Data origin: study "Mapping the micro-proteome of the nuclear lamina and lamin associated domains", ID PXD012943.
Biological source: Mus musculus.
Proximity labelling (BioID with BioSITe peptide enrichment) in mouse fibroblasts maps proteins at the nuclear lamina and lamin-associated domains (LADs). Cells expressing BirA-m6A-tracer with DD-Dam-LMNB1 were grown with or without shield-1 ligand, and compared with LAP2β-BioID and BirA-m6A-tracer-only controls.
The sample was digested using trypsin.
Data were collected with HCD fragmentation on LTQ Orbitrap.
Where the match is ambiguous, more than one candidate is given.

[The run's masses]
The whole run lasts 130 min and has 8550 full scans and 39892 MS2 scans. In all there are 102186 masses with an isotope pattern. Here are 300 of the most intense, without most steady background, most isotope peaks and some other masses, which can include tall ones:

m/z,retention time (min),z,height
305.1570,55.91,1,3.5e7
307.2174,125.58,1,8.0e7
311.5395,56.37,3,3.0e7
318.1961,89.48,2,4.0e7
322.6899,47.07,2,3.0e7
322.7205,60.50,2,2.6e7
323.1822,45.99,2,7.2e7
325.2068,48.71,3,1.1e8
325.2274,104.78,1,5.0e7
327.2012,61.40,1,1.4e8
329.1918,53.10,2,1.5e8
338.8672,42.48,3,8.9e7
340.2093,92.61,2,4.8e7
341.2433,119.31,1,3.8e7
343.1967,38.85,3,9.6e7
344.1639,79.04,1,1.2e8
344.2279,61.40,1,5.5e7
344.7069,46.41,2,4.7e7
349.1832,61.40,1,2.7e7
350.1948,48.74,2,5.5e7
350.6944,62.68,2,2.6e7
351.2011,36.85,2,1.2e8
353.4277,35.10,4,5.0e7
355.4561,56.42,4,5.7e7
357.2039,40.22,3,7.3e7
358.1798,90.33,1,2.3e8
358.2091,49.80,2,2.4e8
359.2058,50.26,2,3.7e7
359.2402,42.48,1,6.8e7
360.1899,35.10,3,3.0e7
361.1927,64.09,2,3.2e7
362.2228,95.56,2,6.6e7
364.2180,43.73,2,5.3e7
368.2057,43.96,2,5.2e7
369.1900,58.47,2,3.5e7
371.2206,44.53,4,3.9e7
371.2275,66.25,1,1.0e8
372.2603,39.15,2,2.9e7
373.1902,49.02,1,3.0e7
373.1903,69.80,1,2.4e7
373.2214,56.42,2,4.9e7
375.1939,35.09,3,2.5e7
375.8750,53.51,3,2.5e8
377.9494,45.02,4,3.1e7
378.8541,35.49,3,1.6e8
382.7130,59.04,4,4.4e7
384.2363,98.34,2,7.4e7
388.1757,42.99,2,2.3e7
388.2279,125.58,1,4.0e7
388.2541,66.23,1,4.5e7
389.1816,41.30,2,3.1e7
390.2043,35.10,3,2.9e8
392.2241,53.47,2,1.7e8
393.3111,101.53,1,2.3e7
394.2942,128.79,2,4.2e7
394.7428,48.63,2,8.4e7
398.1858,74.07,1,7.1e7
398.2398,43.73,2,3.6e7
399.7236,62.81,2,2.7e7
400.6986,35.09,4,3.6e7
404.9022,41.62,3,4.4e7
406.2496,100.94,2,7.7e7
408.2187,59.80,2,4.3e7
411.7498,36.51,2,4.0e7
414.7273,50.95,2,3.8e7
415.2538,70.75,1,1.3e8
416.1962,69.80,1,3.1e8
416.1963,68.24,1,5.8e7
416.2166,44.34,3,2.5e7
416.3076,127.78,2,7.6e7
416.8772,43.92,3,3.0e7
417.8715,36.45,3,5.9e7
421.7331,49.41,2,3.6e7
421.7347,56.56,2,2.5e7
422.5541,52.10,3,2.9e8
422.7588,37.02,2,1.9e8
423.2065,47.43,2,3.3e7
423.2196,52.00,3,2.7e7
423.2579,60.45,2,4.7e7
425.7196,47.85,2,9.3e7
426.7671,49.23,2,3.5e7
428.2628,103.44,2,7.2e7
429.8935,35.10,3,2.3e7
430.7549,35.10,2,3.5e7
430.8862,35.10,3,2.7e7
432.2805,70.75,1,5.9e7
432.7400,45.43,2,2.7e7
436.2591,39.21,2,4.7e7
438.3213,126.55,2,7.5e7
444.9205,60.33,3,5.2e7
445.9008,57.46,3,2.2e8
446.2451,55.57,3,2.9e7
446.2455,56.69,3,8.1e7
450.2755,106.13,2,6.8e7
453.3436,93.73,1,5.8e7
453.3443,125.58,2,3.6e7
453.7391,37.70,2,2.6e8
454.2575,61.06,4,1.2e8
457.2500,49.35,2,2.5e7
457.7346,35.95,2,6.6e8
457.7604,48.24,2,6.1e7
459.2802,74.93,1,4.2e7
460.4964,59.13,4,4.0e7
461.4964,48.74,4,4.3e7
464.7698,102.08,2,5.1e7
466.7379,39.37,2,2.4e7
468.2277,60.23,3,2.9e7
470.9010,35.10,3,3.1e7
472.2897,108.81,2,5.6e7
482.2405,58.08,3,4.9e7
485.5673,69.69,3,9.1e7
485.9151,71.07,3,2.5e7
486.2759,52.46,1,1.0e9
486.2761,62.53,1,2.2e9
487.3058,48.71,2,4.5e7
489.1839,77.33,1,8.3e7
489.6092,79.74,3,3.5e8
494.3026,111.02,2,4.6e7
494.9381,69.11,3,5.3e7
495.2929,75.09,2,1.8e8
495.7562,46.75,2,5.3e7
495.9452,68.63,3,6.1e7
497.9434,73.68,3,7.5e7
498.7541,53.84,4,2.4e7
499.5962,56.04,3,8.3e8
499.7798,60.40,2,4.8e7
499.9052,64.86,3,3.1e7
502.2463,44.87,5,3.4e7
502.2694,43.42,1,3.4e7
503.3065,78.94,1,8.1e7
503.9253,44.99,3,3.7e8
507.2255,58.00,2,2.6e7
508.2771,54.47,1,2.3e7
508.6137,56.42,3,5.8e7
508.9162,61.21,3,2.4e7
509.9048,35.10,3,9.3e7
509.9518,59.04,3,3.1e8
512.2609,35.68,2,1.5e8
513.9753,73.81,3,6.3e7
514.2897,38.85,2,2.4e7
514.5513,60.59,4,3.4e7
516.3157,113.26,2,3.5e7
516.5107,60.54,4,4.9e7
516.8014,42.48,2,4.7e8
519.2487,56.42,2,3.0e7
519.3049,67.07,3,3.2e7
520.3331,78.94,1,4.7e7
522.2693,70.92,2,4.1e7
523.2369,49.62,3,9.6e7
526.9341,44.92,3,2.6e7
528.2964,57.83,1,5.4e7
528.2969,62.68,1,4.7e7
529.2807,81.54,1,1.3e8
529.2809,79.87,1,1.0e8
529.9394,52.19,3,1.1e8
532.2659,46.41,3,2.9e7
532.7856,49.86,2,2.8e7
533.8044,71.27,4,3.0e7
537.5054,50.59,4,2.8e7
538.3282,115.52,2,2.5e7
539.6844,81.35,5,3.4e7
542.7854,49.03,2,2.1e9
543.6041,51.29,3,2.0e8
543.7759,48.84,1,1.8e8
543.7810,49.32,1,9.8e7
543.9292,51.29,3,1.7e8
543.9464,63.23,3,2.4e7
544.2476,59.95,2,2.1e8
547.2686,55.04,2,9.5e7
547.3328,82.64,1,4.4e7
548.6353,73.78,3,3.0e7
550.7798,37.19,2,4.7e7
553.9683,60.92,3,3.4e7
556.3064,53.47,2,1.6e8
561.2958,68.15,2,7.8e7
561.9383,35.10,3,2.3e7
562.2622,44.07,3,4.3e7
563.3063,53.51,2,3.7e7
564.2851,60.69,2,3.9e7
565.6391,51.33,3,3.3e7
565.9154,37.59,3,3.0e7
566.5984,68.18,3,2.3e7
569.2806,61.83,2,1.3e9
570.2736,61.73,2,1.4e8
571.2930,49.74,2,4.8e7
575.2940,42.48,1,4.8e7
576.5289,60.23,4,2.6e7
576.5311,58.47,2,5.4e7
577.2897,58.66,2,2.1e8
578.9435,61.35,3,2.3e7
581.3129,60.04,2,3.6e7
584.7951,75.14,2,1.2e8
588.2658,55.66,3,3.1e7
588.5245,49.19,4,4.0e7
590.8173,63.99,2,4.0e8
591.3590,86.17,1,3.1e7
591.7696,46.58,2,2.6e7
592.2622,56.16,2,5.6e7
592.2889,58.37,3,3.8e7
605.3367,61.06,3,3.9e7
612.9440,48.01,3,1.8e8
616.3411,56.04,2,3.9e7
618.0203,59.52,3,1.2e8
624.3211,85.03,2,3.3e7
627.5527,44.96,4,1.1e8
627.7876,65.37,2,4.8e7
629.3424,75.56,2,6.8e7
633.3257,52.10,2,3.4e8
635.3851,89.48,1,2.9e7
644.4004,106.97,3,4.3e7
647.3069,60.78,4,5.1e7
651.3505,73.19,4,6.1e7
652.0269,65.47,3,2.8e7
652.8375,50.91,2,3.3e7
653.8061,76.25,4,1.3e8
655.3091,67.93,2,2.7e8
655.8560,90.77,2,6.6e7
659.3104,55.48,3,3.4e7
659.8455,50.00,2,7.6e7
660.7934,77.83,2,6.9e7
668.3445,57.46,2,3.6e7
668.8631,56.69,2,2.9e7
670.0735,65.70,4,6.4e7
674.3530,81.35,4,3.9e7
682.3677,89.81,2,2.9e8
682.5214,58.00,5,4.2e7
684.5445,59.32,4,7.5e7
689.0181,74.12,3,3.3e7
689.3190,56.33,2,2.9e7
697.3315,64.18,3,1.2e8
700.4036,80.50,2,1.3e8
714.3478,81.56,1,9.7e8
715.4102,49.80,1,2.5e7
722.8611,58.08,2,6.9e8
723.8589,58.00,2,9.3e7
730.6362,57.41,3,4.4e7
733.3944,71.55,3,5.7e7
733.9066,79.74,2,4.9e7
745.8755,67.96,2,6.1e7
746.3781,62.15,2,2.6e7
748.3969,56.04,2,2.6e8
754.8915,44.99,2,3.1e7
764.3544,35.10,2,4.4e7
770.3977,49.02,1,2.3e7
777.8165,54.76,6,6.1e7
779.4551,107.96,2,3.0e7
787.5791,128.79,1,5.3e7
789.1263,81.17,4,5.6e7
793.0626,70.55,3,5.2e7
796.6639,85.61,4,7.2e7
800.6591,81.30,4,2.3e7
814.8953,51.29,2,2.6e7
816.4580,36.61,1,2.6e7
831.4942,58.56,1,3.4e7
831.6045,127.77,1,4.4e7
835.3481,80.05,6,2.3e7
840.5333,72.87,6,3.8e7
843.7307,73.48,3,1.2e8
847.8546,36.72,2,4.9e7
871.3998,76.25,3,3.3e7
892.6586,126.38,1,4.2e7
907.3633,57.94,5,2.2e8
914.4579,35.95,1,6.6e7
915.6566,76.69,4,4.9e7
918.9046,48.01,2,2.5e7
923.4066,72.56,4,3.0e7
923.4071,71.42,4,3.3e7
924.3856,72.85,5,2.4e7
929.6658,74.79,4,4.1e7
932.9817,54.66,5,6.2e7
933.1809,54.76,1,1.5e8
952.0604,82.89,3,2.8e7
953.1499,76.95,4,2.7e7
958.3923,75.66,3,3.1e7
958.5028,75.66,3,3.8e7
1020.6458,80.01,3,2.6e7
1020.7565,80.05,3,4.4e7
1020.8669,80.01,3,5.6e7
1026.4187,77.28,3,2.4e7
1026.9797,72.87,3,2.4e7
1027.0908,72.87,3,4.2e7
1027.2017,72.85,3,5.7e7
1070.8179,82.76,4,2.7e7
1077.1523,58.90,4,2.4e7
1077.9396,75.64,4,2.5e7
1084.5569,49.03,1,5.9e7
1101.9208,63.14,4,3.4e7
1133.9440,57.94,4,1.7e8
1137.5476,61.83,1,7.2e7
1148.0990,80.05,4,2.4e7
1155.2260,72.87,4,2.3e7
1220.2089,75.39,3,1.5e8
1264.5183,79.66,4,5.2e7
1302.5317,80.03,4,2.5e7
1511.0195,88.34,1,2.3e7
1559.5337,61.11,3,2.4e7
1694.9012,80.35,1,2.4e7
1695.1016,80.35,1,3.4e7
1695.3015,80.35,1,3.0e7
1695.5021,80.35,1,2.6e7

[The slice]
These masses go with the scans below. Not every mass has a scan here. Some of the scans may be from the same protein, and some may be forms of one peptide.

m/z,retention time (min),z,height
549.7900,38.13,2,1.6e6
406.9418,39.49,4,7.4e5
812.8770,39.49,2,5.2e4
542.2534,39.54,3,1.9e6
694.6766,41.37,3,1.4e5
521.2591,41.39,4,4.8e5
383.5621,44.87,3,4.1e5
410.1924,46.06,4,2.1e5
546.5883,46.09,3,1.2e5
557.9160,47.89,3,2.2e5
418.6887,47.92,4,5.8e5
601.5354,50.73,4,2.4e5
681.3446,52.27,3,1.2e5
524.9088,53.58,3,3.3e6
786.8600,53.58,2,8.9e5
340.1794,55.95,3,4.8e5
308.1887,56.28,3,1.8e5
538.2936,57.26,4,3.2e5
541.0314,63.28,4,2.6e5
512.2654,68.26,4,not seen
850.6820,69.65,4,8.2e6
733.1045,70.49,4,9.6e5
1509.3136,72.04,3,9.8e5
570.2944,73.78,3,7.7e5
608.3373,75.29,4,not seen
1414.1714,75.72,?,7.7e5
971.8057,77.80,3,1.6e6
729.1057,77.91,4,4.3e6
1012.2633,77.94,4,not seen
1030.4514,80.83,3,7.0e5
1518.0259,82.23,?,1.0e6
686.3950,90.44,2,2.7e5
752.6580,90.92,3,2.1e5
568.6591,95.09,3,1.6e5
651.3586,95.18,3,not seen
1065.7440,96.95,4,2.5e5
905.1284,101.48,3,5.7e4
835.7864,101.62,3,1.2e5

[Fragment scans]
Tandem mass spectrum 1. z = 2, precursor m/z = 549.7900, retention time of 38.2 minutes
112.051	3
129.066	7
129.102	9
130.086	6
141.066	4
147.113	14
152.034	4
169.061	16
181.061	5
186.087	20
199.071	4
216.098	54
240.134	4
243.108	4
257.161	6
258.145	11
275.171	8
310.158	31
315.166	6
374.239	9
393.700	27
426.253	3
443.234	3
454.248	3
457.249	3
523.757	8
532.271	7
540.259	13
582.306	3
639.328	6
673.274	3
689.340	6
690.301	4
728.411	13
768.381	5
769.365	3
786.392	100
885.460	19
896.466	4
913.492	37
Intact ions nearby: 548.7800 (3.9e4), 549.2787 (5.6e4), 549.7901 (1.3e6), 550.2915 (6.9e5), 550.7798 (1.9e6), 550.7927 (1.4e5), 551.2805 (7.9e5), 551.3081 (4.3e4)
Peak identities: y1 +K at 147.113; y2 +Q at 275.171; y3 +V at 374.239; y4 +K(bio) at 728.411; y6 +GQ at 913.492; y6^2+ at 457.249; b2 +GQ at 186.087; b3 +G at 243.108; y1-H2O at 129.102; y1-NH3 at 130.086; y2-H2O at 257.161; y2-NH3 at 258.145; y6-NH3 at 896.466; b2-NH3 at 169.061; GQK(bio) internal at 540.259; QK(bio)V internal at 582.306; GQK(bio)V internal at 639.328
Peptide: GQGQK(bio)VQK [probable, 90%]

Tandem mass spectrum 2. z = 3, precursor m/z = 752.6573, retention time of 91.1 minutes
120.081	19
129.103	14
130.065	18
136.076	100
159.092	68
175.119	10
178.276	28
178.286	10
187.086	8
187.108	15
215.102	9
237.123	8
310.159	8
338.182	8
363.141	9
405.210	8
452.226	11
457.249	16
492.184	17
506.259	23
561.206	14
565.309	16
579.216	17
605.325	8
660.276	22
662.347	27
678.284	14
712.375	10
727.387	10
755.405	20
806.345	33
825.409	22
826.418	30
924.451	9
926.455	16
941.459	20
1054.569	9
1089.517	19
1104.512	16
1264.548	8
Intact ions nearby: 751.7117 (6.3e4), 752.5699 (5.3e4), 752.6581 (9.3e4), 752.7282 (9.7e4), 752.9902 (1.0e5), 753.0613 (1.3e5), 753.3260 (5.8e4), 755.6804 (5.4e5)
Peak identities: y1 +R at 175.119; y2 +Y at 338.182; y3 +N at 452.226; y4 +I at 565.309; y5 +F at 712.375; y6 +N at 826.418; y8 +YD at 1104.512; y9 +C(cam) at 1264.548; b3 +(pyro)-QNH at 363.141; b4 +E at 492.184; b5 +S at 579.216; b6 +V at 678.284; b7 +Q at 806.345; b5-H2O at 561.206; b6-H2O at 660.276; SV internal at 187.108; imm. F at 120.081; imm. Y at 136.076; imm. W at 159.092
Peptide: (pyro)-QNHESVQWC(cam)YDNFINYR [secure, 99%]
Likely interfering peptide: DVLKGQNWLIYTYGVTNSGK (3+), giving b2 at 215.102; y4 at 405.210; y5 at 506.259; y6 at 605.325; y7 at 662.347; b7 at 755.405; y8 at 825.409; y9 at 926.455; b9 at 1054.569; y10 at 1089.517

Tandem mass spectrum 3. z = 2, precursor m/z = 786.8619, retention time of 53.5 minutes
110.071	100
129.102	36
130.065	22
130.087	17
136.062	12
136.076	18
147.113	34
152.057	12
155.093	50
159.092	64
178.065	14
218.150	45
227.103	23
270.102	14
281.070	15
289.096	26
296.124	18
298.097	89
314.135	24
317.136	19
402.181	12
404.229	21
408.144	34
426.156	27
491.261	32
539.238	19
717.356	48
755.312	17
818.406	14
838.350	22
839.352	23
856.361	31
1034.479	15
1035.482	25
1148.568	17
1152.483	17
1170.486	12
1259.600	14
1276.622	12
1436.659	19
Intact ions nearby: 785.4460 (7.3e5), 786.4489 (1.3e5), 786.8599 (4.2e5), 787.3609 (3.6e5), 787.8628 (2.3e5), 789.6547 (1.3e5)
Peak identities: y1 +K at 147.113; y2 +A at 218.150; y3 +W at 404.229; y4 +S at 491.261; y6 +PE at 717.356; y7 +T at 818.406; y9 +SE at 1034.479; b2 +HC(cam) at 298.097; b3 +Q at 426.156; b4 +L at 539.238; b6 +SE at 755.312; b7 +T at 856.361; y1-H2O at 129.102; y1-NH3 at 130.087; b3-H2O at 408.144; b7-H2O at 838.350; a2 at 270.102; PE internal at 227.103; C(cam)Q internal at 289.096; PES-H2O internal at 296.124; PES internal at 314.135; C(cam)QL internal at 402.181; imm. H at 110.071; imm. W at 159.092; b7-H2O isotope at 839.352
Peptide: HC(cam)QLSETPESWAK [secure, 99%]

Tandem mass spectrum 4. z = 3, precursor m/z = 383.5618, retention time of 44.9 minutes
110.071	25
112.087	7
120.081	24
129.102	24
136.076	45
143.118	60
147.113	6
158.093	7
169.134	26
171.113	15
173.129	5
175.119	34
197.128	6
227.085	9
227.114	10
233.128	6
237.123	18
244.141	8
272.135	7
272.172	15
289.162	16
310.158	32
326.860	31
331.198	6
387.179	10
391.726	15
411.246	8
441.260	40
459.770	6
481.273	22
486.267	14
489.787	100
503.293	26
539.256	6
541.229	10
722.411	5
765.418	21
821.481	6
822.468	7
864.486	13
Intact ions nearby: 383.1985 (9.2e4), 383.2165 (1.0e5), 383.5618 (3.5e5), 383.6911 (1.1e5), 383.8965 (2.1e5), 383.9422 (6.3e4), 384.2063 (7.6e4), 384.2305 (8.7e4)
Peak identities: y1 +R at 175.119; y2 +P at 272.172; y4^2+ +K(bio)R at 391.726; y5^2+ +V at 441.260; y6^2+ +P at 489.787; y6^3+ at 326.860; b2 +AV at 171.113; y1-NH3 at 158.093; y3-NH3 at 411.246; y4-NH3 at 765.418; y5-NH3 at 864.486; y6-NH3^2+ at 481.273; a2 at 143.118; VP-CO internal at 169.134; VP internal at 197.128; imm. R-NH3 at 112.087
Peptide: AVPVK(bio)RPR [probable, 90%]

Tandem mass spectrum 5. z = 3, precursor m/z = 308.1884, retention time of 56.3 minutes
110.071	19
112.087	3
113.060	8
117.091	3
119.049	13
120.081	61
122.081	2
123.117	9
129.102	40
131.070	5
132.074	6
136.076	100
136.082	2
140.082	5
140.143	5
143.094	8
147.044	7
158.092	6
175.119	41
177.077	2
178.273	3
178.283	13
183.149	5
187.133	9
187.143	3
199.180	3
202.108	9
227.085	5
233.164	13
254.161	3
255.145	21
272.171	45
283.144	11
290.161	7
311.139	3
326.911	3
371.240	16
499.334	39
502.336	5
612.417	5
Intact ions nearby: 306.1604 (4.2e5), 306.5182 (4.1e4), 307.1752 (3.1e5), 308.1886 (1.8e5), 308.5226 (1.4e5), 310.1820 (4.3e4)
Peak identities: y1 +R at 175.119; y2 +P at 272.171; y3 +V at 371.240; y4 +K at 499.334; y5 +I at 612.417; b2 +YF at 311.139; y1-NH3 at 158.092; y2-H2O at 254.161; y2-NH3 at 255.145; a2 at 283.144; imm. R-NH3 at 112.087; imm. F at 120.081; imm. Y at 136.076
Peptide: YFIKVPR [secure, 99%]

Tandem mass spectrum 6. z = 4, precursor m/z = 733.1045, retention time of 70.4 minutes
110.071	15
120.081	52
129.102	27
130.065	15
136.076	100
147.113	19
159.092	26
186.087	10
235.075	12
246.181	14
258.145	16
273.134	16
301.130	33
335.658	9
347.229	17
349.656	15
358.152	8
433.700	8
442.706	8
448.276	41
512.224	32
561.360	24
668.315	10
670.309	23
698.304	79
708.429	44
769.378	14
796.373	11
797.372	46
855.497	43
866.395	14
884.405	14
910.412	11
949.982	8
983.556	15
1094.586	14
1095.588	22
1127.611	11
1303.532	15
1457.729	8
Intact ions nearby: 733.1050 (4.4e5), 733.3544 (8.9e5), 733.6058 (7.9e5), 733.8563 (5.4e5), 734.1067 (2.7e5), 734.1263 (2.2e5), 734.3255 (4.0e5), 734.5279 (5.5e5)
Peak identities: y1 +K at 147.113; y2 +V at 246.181; y3 +T at 347.229; y4 +T at 448.276; y5 +I at 561.360; y6 +F at 708.429; y7 +F at 855.497; y8 +Q at 983.556; y10 +GS at 1127.611; y13 +DTN at 1457.729; y18^2+ at 949.982; b2 +HY at 301.130; b3 +G at 358.152; b5 +PG at 512.224; b6 +W at 698.304; b6^2+ at 349.656; b7 +V at 797.372; b8 +S at 884.405; b8^2+ at 442.706; y1-H2O at 129.102; b8-H2O at 866.395; b8-H2O^2+ at 433.700; a2 at 273.134; a6 at 670.309; a7 at 769.378; AN internal at 186.087; SM(ox) internal at 235.075; imm. H at 110.071; imm. F at 120.081; imm. Y at 136.076; imm. W at 159.092
Peptide: HYGPGWVSM(ox)ANAGKDTNGSQFFITTVK [secure, 99%]

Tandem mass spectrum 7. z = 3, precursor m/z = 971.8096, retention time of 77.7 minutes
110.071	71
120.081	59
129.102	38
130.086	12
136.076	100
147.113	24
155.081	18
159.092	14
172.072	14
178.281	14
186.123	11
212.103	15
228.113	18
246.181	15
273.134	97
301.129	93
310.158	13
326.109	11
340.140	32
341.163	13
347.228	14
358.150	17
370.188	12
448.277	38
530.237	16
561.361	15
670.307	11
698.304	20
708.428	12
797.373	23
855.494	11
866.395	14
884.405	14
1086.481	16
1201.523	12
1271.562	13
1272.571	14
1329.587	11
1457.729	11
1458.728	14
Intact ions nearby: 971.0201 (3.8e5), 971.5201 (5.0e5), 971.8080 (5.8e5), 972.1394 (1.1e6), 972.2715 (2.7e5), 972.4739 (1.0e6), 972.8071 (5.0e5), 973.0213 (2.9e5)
Relative to scan 6, this peptide measures about 15.98 Da lighter. The peaks in common include that scan's y1, y2, y3, y4, y5, y6, y7 and y13.
Peak identities: y1 +K at 147.113; y2 +V at 246.181; y3 +T at 347.228; y4 +T at 448.277; y5 +I at 561.361; y6 +F at 708.428; y7 +F at 855.494; y13 at 1457.729; b2 +HY at 301.129; b3 +G at 358.150; b6 +PGW at 698.304; b7 +V at 797.373; b8 +S at 884.405; b10 +MA at 1086.481; b12 +NA at 1271.562; y1-H2O at 129.102; y1-NH3 at 130.086; b3-H2O at 340.140; b8-H2O at 866.395; a2 at 273.134; a6 at 670.307; GP internal at 155.081; NG internal at 172.072; GK internal at 186.123; GPG internal at 212.103; PGW internal at 341.163; imm. H at 110.071; imm. F at 120.081; imm. Y at 136.076; imm. W at 159.092; b12 isotope at 1272.571; y13 isotope at 1458.728
Peptide: HYGPGWVSMANAGKDTNGSQFFITTVK [secure, 99%]

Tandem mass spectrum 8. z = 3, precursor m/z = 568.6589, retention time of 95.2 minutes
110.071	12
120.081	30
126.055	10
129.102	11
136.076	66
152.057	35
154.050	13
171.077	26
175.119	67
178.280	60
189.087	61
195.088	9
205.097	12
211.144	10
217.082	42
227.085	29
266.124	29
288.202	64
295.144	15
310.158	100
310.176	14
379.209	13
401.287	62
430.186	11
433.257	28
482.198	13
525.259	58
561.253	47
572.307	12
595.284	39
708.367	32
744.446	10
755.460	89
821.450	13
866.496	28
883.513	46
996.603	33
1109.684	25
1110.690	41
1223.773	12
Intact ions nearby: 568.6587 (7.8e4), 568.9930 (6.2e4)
Peak identities: y1 +R at 175.119; y2 +L at 288.202; y3 +L at 401.287; y4 +K(bio) at 755.460; y5 +Q at 883.513; y6 +L at 996.603; y7 +L at 1109.684; y11^2+ at 744.446; b2 +SE at 217.082; b5 +AGH at 482.198; b6 +L at 595.284; b7 +L at 708.367; b8 +L at 821.450; y5-NH3 at 866.496; a2 at 189.087; GH internal at 195.088; AGH internal at 266.124; AGHL internal at 379.209; imm. H at 110.071
Peptide: SEAGHLLLQK(bio)LLR [probable, 90%]

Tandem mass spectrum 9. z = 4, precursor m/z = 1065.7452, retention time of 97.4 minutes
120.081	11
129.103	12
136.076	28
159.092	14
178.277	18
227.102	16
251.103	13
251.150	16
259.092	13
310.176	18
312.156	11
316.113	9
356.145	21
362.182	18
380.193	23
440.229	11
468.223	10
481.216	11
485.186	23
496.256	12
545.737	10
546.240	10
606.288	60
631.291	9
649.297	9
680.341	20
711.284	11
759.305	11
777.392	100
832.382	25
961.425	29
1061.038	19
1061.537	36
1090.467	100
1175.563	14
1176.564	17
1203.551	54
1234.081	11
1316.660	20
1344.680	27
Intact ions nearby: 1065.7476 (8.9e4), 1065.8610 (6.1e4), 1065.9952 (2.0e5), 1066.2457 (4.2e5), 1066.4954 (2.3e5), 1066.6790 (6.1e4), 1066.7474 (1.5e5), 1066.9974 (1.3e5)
Peak identities: y2 +YK at 310.176; y3 +W at 496.256; y5 +PS at 680.341; y6 +P at 777.392; y18^2+ at 1061.038; b2 +HL at 251.150; b3 +E at 380.193; b5 +PE at 606.288; b7 +PE at 832.382; b8 +E at 961.425; b8^2+ at 481.216; b9 +E at 1090.467; b9^2+ at 545.737; b10 +I at 1203.551; y1-H2O at 129.103; b3-H2O at 362.182; a10 at 1175.563; EP internal at 227.102; EE internal at 259.092; DPV internal at 312.156; AED internal at 316.113; EPE internal at 356.145; PPSW internal at 468.223; EPEE internal at 485.186; PPSWY internal at 631.291; PEPEEE internal at 711.284; imm. Y at 136.076; imm. W at 159.092; b9^2+ isotope at 546.240; y18^2+ isotope at 1061.537; a10 isotope at 1176.564
Peptide: HLEPEPEEEIIAEDYDDDPVDYEATRIEGLPPSWYK [probable, 90%]

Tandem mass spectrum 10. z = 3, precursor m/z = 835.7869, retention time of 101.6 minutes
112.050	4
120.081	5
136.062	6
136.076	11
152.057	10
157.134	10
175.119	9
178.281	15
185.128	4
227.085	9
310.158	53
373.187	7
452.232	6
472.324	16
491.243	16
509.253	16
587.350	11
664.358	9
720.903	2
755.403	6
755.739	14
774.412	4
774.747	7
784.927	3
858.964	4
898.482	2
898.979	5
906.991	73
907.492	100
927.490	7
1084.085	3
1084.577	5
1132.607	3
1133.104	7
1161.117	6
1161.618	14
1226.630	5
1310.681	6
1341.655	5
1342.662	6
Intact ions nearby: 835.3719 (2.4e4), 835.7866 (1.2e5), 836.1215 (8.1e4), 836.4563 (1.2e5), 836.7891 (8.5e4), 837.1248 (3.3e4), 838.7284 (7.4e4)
Peak identities: y1 +R at 175.119; y4 +LLA at 472.324; y5 +D at 587.350; y8 +PQD at 927.490; y11^2+ +PFR at 664.358; y12^2+ +L at 720.903; y13^2+ +Q at 784.927; y15^2+ +PF at 906.991; y16^2+ +K(bio) at 1084.085; y17^2+ +P at 1132.607; y17^3+ at 755.403; y18^2+ +G at 1161.117; y18^3+ at 774.412; b2 +AL at 185.128; y11-NH3 at 1310.681; y15-NH3^2+ at 898.482; b9-NH3 at 1161.618; a2 at 157.134; PFQ internal at 373.187; GPK(bio) internal at 509.253; imm. F at 120.081; y17^3+ isotope at 755.739; y18^3+ isotope at 774.747; y15^2+ isotope at 907.492; y17^2+ isotope at 1133.104
Peptide: ALGPK(bio)PFQLPFRPQDDLLAR [probable, 90%]

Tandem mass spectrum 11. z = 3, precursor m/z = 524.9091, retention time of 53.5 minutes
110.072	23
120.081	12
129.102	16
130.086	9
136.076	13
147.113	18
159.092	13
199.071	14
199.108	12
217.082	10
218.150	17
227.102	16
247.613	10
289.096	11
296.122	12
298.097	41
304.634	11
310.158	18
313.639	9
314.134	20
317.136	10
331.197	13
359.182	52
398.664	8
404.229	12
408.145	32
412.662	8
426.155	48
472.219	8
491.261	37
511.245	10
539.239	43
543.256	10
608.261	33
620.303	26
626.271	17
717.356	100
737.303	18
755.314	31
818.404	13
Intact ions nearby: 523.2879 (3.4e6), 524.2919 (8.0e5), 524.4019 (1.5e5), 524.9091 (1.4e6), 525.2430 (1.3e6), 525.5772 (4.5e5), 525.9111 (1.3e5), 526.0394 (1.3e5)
The same neutral mass as scan 3, in a different charge state and at about the same time. The peaks in common include scan 3's b4, b6, y1, y2, y3, y4, y6 and y7.
Peak identities: y1 +K at 147.113; y2 +A at 218.150; y3 +W at 404.229; y4 +S at 491.261; y5 +E at 620.303; y6 +P at 717.356; y6^2+ at 359.182; y7 +T at 818.404; b2 +HC(cam) at 298.097; b3 +Q at 426.155; b4 +L at 539.239; b5 +S at 626.271; b5^2+ at 313.639; b6 +E at 755.314; y1-H2O at 129.102; y1-NH3 at 130.086; b3-H2O at 408.145; b5-H2O at 608.261; b5-H2O^2+ at 304.634; b6-H2O at 737.303; a4 at 511.245; SE-H2O internal at 199.071; TP internal at 199.108; SE internal at 217.082; PE internal at 227.102; C(cam)Q internal at 289.096; PES-H2O internal at 296.122; PES internal at 314.134; imm. H at 110.072; imm. W at 159.092
Peptide: HC(cam)QLSETPESWAK [secure, 99%]

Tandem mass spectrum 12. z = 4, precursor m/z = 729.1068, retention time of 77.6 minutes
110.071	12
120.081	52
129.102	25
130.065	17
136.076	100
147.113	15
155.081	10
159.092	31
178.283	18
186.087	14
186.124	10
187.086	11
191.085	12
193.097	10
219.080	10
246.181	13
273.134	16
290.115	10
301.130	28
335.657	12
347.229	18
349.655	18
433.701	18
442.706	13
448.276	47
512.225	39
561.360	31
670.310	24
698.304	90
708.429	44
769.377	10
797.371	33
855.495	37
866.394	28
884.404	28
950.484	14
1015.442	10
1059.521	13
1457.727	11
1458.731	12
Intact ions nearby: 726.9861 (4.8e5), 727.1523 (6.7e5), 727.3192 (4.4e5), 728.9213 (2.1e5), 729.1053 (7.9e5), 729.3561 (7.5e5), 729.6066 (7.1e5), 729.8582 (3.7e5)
Same neutral mass as scan 7, in a different charge state and at about the same time. The peaks in common include that scan's y1, y2, y3, y4, y5, y6, y7 and y13.
Peak identities: y1 +K at 147.113; y2 +V at 246.181; y3 +T at 347.229; y4 +T at 448.276; y5 +I at 561.360; y6 +F at 708.429; y7 +F at 855.495; y13 at 1457.727; b2 +HY at 301.130; b5 +GPG at 512.225; b6 +W at 698.304; b6^2+ at 349.655; b7 +V at 797.371; b8 +S at 884.404; b8^2+ at 442.706; b9 +M at 1015.442; y1-H2O at 129.102; b8-H2O at 866.394; b8-H2O^2+ at 433.701; a2 at 273.134; a6 at 670.310; a7 at 769.377; GP internal at 155.081; AN internal at 186.087; GK internal at 186.124; SM-CO internal at 191.085; SM internal at 219.080; SMA internal at 290.115; imm. H at 110.071; imm. F at 120.081; imm. Y at 136.076; imm. W at 159.092; y13 isotope at 1458.731
Peptide: HYGPGWVSMANAGKDTNGSQFFITTVK [secure, 99%]

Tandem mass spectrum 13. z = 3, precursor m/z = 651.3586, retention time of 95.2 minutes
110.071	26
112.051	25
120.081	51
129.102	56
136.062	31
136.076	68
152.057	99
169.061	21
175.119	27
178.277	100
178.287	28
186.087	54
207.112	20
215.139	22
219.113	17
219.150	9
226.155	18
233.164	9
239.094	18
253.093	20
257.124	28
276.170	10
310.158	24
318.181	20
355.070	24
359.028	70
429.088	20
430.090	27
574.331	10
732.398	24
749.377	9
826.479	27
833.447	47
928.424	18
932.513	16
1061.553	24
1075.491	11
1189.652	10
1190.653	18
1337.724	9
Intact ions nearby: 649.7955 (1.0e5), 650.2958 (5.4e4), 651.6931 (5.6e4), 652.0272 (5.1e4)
Peak identities: y1 +R at 175.119; y5 at 574.331; y7 +SA at 732.398; y8 +T at 833.447; y9 +V at 932.513; y10 +E at 1061.553; y11 +K at 1189.652; b2 +GQ at 186.087; b3 +A at 257.124; b2-NH3 at 169.061; AFV internal at 318.181; imm. F at 120.081
Peptide: GQAFVIFKEVTSATNALR [secure, 99%]

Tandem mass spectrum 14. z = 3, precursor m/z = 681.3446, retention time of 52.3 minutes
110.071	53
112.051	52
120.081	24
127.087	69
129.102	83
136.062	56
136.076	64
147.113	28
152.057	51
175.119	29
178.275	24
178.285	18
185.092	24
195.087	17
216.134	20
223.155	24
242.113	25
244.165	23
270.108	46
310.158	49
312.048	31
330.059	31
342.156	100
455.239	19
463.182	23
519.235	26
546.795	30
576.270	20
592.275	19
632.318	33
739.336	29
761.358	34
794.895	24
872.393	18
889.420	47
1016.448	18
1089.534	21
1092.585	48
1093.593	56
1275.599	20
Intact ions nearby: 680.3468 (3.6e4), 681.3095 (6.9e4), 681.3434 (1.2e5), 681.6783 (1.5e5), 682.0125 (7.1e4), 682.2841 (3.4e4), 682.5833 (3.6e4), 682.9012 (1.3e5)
Peak identities: y1 +R at 175.119; y4 +C(cam)SP at 519.235; y5 +I at 632.318; y6 +E at 761.358; y7 +Q at 889.420; y9 +TV at 1089.534; y11 +GE at 1275.599; b3 +FGH at 342.156; b4 +I at 455.239; y7-NH3 at 872.393; imm. H at 110.071; imm. F at 120.081
Peptide: FGHIPSKGETVQEIC(cam)SPR [secure, 99%]

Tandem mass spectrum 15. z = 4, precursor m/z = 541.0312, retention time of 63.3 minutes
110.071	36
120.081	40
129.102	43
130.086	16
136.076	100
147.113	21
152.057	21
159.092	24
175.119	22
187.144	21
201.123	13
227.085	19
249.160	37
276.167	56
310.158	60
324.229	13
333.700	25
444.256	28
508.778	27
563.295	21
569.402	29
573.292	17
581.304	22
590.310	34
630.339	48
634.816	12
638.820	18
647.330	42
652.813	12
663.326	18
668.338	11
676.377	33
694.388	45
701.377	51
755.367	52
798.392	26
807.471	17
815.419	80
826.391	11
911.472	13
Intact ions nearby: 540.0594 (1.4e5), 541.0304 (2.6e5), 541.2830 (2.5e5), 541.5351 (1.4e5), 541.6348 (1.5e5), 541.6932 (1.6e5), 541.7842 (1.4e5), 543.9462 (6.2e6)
Peak identities: y1 +R at 175.119; y8^2+ at 444.256; y9^2+ +E at 508.778; y10^2+ +Y at 590.310; y11^2+ +N at 647.330; b7 at 755.367; y10-H2O^2+ at 581.304; y11-NH3^2+ at 638.820; PDRLAD internal at 668.338; imm. Y at 136.076
Peptide: SPDRLADINYEGRLEAVSR [probable, 90%]

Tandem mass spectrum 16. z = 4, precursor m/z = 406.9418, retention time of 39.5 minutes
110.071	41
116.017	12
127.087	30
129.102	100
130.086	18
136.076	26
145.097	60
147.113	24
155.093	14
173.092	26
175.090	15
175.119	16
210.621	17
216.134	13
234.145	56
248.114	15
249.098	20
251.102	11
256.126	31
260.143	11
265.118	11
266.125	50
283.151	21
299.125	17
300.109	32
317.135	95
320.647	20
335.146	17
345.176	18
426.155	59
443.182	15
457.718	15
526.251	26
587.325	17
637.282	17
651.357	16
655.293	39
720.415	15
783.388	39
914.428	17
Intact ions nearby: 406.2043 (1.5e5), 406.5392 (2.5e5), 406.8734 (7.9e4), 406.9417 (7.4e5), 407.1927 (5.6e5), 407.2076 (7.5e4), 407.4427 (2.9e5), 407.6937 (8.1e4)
Peak identities: y1 +K at 147.113; y2 +S at 234.145; y4 +YE at 526.251; y5 +E at 655.293; y6 +K at 783.388; y7 +M at 914.428; y7^2+ at 457.718; b2 +HQ at 266.125; b3 +C(cam) at 426.155; b5^2+ +IT at 320.647; y1-H2O at 129.102; y1-NH3 at 130.086; y2-H2O at 216.134; y3-H2O at 345.176; y3-H2O^2+ at 173.092; y5-H2O at 637.282; b2-H2O at 248.114; b2-NH3 at 249.098; MK internal at 260.143; imm. H at 110.071; imm. Y at 136.076
Peptide: HQC(cam)ITAMKEYESK [secure, 99%]

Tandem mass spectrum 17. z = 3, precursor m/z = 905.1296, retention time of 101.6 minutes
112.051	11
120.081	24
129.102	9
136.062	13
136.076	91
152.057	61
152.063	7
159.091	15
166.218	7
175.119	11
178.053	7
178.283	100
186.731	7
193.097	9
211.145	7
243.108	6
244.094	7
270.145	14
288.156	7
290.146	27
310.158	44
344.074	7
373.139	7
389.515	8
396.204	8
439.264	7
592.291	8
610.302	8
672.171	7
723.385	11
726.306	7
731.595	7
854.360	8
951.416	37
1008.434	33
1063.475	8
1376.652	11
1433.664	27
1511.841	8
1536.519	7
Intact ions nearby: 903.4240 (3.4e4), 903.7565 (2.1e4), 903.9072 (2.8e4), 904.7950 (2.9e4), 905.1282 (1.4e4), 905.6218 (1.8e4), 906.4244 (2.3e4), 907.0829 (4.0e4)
Peak identities: y1 +R at 175.119; y2 +D at 290.146; y6 at 726.306; y8 +GA at 854.360; y9 +P at 951.416; y10 +G at 1008.434; y14 at 1376.652; y15 +G at 1433.664; b3 +SSI at 288.156; b3-H2O at 270.145; PASK(bio) internal at 610.302; PASK(bio)L internal at 723.385; imm. F at 120.081
Peptide: SSIVGLPASK(bio)LGGPTLGPGAFSSDDR as its M+1 isotope [uncertain, 40%]

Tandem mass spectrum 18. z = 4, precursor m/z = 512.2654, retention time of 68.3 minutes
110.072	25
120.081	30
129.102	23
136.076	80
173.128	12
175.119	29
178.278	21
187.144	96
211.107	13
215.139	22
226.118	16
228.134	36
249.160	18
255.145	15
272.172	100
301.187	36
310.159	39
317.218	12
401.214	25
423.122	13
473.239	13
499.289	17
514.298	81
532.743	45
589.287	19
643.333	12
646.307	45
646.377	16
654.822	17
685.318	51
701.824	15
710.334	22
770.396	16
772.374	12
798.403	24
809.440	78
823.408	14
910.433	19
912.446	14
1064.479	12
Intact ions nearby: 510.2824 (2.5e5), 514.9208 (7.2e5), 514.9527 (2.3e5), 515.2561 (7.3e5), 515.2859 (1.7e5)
Peak identities: y1 +R at 175.119; y2 +P at 272.172; y3 +E at 401.214; y4 +L at 514.298; b6 at 772.374; b8 +YE at 1064.479; b8^2+ at 532.743; b9^2+ +L at 589.287; b10^2+ +N at 646.307; b11^2+ +Q at 710.334; y2-NH3 at 255.145; b11-NH3^2+ at 701.824; a2 at 249.160; LN internal at 228.134; imm. H at 110.072; imm. Y at 136.076
Peptide: LYSDRHYELNQLLEPR [secure, 99%]

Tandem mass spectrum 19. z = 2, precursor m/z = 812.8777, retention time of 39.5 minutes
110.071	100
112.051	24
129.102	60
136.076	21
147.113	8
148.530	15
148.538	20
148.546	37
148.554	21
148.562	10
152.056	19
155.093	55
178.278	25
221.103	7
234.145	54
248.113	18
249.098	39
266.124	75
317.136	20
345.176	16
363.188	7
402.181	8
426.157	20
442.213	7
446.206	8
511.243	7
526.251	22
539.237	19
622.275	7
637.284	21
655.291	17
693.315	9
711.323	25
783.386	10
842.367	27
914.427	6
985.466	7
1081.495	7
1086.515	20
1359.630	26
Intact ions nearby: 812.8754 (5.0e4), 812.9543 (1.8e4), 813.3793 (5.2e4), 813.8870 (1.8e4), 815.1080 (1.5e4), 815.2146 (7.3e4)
Same neutral mass as scan 16, in a different charge state and at about the same time. Shared peaks include that scan's b2, b3, y1, y2, y4, y5, y6 and y7.
Peak identities: y1 +K at 147.113; y2 +S at 234.145; y3 +E at 363.188; y4 +Y at 526.251; y5 +E at 655.291; y6 +K at 783.386; y7 +M at 914.427; y8 +A at 985.466; y9 +T at 1086.515; y11 +C(cam)I at 1359.630; b2 +HQ at 266.124; b3 +C(cam) at 426.157; b4 +I at 539.237; b6 +TA at 711.323; b7 +M at 842.367; y1-H2O at 129.102; y3-H2O at 345.176; y5-H2O at 637.284; b2-H2O at 248.113; b2-NH3 at 249.098; b5-H2O at 622.275; b6-H2O at 693.315; b9-H2O at 1081.495; a4 at 511.243; QC(cam)I internal at 402.181; C(cam)ITA internal at 446.206; imm. H at 110.071; imm. Y at 136.076
Peptide: HQC(cam)ITAMKEYESK [secure, 99%]

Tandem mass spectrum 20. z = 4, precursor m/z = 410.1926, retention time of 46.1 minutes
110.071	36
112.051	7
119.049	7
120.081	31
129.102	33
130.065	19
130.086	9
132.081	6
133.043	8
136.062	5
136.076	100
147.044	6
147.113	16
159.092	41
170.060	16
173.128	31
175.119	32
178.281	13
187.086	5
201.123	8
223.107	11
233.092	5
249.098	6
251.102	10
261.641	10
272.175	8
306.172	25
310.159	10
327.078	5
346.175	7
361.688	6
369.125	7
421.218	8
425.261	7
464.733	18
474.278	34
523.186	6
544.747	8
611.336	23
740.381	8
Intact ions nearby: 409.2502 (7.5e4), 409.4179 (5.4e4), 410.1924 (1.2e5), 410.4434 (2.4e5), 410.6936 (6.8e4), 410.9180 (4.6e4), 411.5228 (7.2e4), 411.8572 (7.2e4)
Peak identities: y1 +R at 175.119; y4 +GNK at 474.278; y5 +H at 611.336; y5^2+ at 306.172; y6 +E at 740.381; y7^2+ +T at 421.218; y8^2+ +S at 464.733; y8^3+ at 310.159; y9^2+ +C(cam) at 544.747; b2 +YS at 251.102; y6-H2O^2+ at 361.688; b2-H2O at 233.092; b3-H2O at 346.175; a2 at 223.107; SI-CO internal at 173.128; SI internal at 201.123; imm. H at 110.071; imm. C(cam) at 133.043; imm. Y at 136.076; imm. W at 159.092
Peptide: YSIWC(cam)STEHGNKR [secure, 99%]

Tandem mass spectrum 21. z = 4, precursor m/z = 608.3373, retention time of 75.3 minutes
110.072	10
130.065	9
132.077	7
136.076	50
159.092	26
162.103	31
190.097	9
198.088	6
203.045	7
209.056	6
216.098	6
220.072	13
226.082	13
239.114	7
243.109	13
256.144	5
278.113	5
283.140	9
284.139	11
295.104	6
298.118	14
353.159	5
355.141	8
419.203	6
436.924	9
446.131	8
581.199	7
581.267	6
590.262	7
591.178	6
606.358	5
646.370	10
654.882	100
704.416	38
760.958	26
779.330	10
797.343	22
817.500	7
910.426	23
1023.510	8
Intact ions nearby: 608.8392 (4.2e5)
Peak identities: none
Peptide: no confident match

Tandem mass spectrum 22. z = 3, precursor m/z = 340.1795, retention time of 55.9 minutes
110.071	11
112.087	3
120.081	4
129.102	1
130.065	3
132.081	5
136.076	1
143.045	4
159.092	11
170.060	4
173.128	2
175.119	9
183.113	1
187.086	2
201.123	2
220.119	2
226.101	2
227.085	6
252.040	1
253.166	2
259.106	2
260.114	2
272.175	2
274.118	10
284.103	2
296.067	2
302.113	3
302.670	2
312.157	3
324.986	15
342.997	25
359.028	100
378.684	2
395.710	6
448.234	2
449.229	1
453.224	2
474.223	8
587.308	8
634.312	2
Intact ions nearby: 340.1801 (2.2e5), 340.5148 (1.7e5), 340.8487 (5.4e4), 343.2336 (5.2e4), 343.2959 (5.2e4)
Peak identities: y1 +R at 175.119; y4^2+ +IC(cam)R at 302.670; y5^2+ +W at 395.710; y6^2+ +D at 453.224; y3-NH3 at 474.223; y4-NH3 at 587.308; a2 at 201.123; imm. R-NH3 at 112.087; imm. W at 159.092
Peptide: IDWIC(cam)RR [secure, 98%]

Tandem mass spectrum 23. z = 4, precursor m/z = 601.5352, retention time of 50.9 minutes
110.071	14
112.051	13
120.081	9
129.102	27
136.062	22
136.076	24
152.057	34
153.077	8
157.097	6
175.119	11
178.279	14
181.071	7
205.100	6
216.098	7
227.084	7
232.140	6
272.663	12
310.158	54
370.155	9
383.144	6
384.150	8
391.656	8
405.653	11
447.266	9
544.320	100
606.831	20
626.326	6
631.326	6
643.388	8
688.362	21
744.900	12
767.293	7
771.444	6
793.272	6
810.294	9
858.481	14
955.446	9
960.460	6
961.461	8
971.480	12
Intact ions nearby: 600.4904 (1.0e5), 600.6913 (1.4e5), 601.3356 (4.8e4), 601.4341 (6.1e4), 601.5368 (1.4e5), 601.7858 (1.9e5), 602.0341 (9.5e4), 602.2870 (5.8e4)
Peak identities: none
Peptide: no reliable match

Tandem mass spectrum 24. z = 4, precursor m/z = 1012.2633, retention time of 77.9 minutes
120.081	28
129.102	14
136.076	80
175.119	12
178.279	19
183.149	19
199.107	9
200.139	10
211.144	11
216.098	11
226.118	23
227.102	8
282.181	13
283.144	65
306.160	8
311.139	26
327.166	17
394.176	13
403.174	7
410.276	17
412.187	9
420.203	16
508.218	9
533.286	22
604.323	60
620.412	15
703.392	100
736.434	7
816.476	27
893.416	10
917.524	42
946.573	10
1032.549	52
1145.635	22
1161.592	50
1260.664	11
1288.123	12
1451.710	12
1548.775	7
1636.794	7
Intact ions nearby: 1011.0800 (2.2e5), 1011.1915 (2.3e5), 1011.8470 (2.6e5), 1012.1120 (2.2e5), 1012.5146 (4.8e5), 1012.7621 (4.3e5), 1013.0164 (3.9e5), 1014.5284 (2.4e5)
Peak identities: y1 +R at 175.119; y2 +M at 306.160; y3 +N at 420.203; y4 +L at 533.286; y5 +A at 604.323; y6 +V at 703.392; y7 +I at 816.476; y8 +T at 917.524; y10 +ED at 1161.592; y11 +V at 1260.664; y14 +SSN at 1548.775; y24^2+ at 1288.123; b2 +FY at 311.139; b3 +T at 412.187; b9 at 1032.549; b10 +I at 1145.635; y3-NH3 at 403.174; b3-H2O at 394.176; b4-H2O at 508.218; a2 at 283.144; PI-CO internal at 183.149; TP internal at 199.107; AK internal at 200.139; PI internal at 211.144; TN internal at 216.098; PQ internal at 226.118; PE internal at 227.102; PIA internal at 282.181; PQT internal at 327.166; PIAK internal at 410.276; PIAKPI internal at 620.412; imm. F at 120.081; imm. Y at 136.076
Peptide: FYTNPIAKPIPQTPESVGNKNNSSSNVEDTIVALNMR [probable, 90%]

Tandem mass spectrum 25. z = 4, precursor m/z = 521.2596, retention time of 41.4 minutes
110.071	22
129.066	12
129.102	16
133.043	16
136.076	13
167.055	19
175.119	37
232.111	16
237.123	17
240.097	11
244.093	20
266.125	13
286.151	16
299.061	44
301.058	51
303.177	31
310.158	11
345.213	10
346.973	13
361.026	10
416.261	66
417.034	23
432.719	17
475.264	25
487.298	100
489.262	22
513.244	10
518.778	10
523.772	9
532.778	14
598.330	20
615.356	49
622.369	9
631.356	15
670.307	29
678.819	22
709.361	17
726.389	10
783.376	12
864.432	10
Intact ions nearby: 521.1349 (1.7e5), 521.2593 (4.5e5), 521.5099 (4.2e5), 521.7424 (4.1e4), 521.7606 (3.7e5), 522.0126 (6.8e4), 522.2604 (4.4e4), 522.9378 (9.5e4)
Peak identities: y1 +R at 175.119; y2 +Q at 303.177; y3 +L at 416.261; y4 +A at 487.298; y5 +Q at 615.356; b2 +HQ at 266.125; b7 at 864.432; b7^2+ at 432.719; b8^2+ +I at 489.262; b9^2+ +S at 532.778; b11^2+ +C(cam)D at 670.307; y2-NH3 at 286.151; y5-NH3 at 598.330; y6-NH3 at 726.389; b9-H2O^2+ at 523.772; DQ internal at 244.093; imm. H at 110.071; imm. C(cam) at 133.043
Peptide: HQQKVDQISC(cam)DQQALQR [secure, 99%]

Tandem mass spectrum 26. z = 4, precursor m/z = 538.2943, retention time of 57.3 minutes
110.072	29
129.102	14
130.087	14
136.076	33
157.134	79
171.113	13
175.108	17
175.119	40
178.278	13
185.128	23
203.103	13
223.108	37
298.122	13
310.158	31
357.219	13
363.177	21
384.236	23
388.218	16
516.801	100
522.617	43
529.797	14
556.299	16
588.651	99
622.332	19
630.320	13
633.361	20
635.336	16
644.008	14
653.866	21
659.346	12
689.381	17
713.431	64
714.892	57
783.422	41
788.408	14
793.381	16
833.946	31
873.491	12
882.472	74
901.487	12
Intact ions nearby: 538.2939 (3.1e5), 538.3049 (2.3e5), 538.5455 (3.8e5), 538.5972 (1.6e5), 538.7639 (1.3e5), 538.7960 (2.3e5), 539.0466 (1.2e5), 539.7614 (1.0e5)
Peak identities: y1 +R at 175.119; y9^2+ at 633.361; y10^2+ +Y at 714.892; y11^2+ +H at 783.422; y11^3+ at 522.617; y12^2+ +T at 833.946; y12^3+ at 556.299; y13^2+ +P at 882.472; y13^3+ at 588.651; y14^3+ +T at 622.332; b2 +AL at 185.128; b16^3+ at 659.346; a2 at 157.134; TT-CO internal at 175.108; TT internal at 203.103; imm. H at 110.072; imm. Y at 136.076
Peptide: ALTTPTHYK(bio)LTPRPATR [probable, 85%]

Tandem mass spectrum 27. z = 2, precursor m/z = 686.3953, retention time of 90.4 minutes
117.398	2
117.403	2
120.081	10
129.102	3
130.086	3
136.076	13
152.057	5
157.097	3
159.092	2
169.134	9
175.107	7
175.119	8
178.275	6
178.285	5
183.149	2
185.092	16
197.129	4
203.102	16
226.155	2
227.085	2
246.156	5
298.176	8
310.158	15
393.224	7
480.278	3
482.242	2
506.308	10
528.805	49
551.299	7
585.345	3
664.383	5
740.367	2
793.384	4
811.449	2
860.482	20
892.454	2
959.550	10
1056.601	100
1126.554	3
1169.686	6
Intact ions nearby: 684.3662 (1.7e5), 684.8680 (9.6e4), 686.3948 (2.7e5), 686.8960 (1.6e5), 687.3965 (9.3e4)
Peak identities: y1 +R at 175.119; y2 +A at 246.156; y3 +F at 393.224; y4 +L at 506.308; y5 +K(bio) at 860.482; y6 +V at 959.550; y6^2+ at 480.278; y7 +P at 1056.601; y7^2+ at 528.805; y8 +I at 1169.686; y8^2+ at 585.345; b2 +TT at 203.102; b2-H2O at 185.092; b3-H2O at 298.176; a2 at 175.107; PV-CO internal at 169.134; PV internal at 197.129; PVK(bio) internal at 551.299; IPVK(bio) internal at 664.383; PVK(bio)LF internal at 811.449; imm. F at 120.081
Peptide: TTIPVK(bio)LFAR [probable, 90%]

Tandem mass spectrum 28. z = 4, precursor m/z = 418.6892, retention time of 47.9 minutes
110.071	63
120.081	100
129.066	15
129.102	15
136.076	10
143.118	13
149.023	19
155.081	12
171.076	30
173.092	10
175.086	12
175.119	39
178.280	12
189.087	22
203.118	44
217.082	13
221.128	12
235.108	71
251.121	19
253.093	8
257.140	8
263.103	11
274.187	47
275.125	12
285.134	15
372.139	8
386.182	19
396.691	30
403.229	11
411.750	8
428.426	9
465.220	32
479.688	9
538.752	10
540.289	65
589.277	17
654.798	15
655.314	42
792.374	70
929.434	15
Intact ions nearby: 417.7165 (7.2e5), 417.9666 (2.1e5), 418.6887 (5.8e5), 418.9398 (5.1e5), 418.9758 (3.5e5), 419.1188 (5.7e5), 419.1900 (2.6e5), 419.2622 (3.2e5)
Peak identities: y1 +R at 175.119; y2 +V at 274.187; y3 +E at 403.229; y4 +H at 540.289; y5 +D at 655.314; y6 +H at 792.374; y6^2+ at 396.691; y7 +H at 929.434; y7^2+ at 465.220; y8^2+ +F at 538.752; y9^2+ +T at 589.277; y10^2+ +M at 654.798; b2 +TD at 217.082; a2 at 189.087; DF-CO internal at 235.108; HD internal at 253.093; FH-CO internal at 257.140; DF internal at 263.103; HH internal at 275.125; FH internal at 285.134; TFH internal at 386.182; imm. H at 110.071; imm. F at 120.081
Peptide: TDFMTFHHDHEVR [secure, 99%]

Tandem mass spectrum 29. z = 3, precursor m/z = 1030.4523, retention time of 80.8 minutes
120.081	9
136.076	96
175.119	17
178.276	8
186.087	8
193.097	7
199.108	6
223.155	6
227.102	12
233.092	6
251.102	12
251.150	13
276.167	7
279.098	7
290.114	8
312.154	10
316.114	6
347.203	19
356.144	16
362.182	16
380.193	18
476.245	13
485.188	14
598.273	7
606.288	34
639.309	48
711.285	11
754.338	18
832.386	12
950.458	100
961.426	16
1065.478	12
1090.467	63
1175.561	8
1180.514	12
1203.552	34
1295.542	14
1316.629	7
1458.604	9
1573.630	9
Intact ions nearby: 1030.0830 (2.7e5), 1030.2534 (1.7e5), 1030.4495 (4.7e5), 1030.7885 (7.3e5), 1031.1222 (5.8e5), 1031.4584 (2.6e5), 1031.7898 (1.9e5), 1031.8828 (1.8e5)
Against scan 9, the neutral mass is about 1170.62 Da lighter. The peaks in common include that scan's b2, b3, b5, b7, b8, b9 and b10.
Peak identities: y1 +R at 175.119; y2 +T at 276.167; y3 +A at 347.203; y4 +E at 476.245; y5 +Y at 639.309; y6 +D at 754.338; y8 +PV at 950.458; y9 +D at 1065.478; y10 +D at 1180.514; y11 +D at 1295.542; y12 +Y at 1458.604; y13 +D at 1573.630; b2 +HL at 251.150; b3 +E at 380.193; b5 +PE at 606.288; b7 +PE at 832.386; b8 +E at 961.426; b9 +E at 1090.467; b10 +I at 1203.552; b11 +I at 1316.629; b3-H2O at 362.182; a2 at 223.155; a10 at 1175.561; EP-CO internal at 199.108; EP internal at 227.102; DY-CO internal at 251.102; DY internal at 279.098; DPV internal at 312.154; AED internal at 316.114; EPE internal at 356.144; EPEE internal at 485.188; PEEEI internal at 598.273; PEPEEE internal at 711.285; imm. Y at 136.076
Peptide: HLEPEPEEEIIAEDYDDDPVDYEATR [secure, 99%]

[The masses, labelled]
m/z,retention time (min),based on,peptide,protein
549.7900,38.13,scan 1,GQGQK(bio)VQK,Snrpe
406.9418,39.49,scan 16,HQC(cam)ITAMKEYESK,Nup98
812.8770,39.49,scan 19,HQC(cam)ITAMKEYESK,Nup98
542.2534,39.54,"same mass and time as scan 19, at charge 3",HQC(cam)ITAMKEYESK,Nup98
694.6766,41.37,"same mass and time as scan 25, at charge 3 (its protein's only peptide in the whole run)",HQQKVDQISC(cam)DQQALQR,Syne3 (rests on one peptide)
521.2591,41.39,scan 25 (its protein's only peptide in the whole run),HQQKVDQISC(cam)DQQALQR,Syne3 (rests on one peptide)
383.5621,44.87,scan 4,AVPVK(bio)RPR,Raly
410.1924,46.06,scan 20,YSIWC(cam)STEHGNKR,Ythdf1 (or a close relative)
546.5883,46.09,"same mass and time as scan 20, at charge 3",YSIWC(cam)STEHGNKR,Ythdf1 (or a close relative)
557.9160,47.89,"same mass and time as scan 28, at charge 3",TDFMTFHHDHEVR,Sun1
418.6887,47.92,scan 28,TDFMTFHHDHEVR,Sun1
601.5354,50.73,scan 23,unlabelled,-
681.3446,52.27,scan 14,FGHIPSKGETVQEIC(cam)SPR,Nup98
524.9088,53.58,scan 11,HC(cam)QLSETPESWAK,Nup98
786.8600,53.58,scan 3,HC(cam)QLSETPESWAK,Nup98
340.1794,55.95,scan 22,IDWIC(cam)RR,Ythdc1 (or a close relative)
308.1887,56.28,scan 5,YFIKVPR,Foxk1 (or a close relative)
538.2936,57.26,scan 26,ALTTPTHYK(bio)LTPRPATR,Nup98
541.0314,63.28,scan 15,SPDRLADINYEGRLEAVSR,Nup98
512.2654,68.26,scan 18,LYSDRHYELNQLLEPR,Nup98
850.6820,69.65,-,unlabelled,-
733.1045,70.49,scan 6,HYGPGWVSM(ox)ANAGKDTNGSQFFITTVK,Ppib
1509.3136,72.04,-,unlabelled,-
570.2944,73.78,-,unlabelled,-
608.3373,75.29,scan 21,unlabelled,-
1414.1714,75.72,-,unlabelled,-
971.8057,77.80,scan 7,HYGPGWVSMANAGKDTNGSQFFITTVK,Ppib
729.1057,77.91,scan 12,HYGPGWVSMANAGKDTNGSQFFITTVK,Ppib
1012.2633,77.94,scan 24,FYTNPIAKPIPQTPESVGNKNNSSSNVEDTIVALNMR,Nup98
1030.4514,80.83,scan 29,HLEPEPEEEIIAEDYDDDPVDYEATR,Pqbp1
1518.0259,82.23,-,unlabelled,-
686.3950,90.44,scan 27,TTIPVK(bio)LFAR,Raly
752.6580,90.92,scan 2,(pyro)-QNHESVQWC(cam)YDNFINYR,Dhx15
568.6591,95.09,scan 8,SEAGHLLLQK(bio)LLR,Kmt2d
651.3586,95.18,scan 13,GQAFVIFKEVTSATNALR,Snrpa
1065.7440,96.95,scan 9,HLEPEPEEEIIAEDYDDDPVDYEATRIEGLPPSWYK,Pqbp1
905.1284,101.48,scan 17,SSIVGLPASK(bio)LGGPTLGPGAFSSDDR as its M+1 isotope (only a guess),"Kmt2d, if the peptide is right"
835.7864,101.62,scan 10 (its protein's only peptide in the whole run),ALGPK(bio)PFQLPFRPQDDLLAR,Kmt2c (rests on one peptide)

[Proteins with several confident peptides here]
- Scans 3, 11, 14, 15, 16, 18, 19, 24 and 26: 7 peptides of Nuclear pore complex protein Nup98-Nup96 (Nup98, Q6PFD9). These scans cover residues 186-198, 543-559, 658-694, 839-857, 1012-1029, 1497-1512 and 1588-1600 of its 1816 residues.
- Scans 4 and 27: 2 peptides of RNA-binding protein Raly (Raly, Q64012). These scans cover residues 142-149 and 160-169 of its 312 residues.
- Scans 9 and 29: 2 peptides of Polyglutamine-binding protein 1 (Pqbp1, Q91VJ5). These scans cover residues 19-54 of its 263 residues.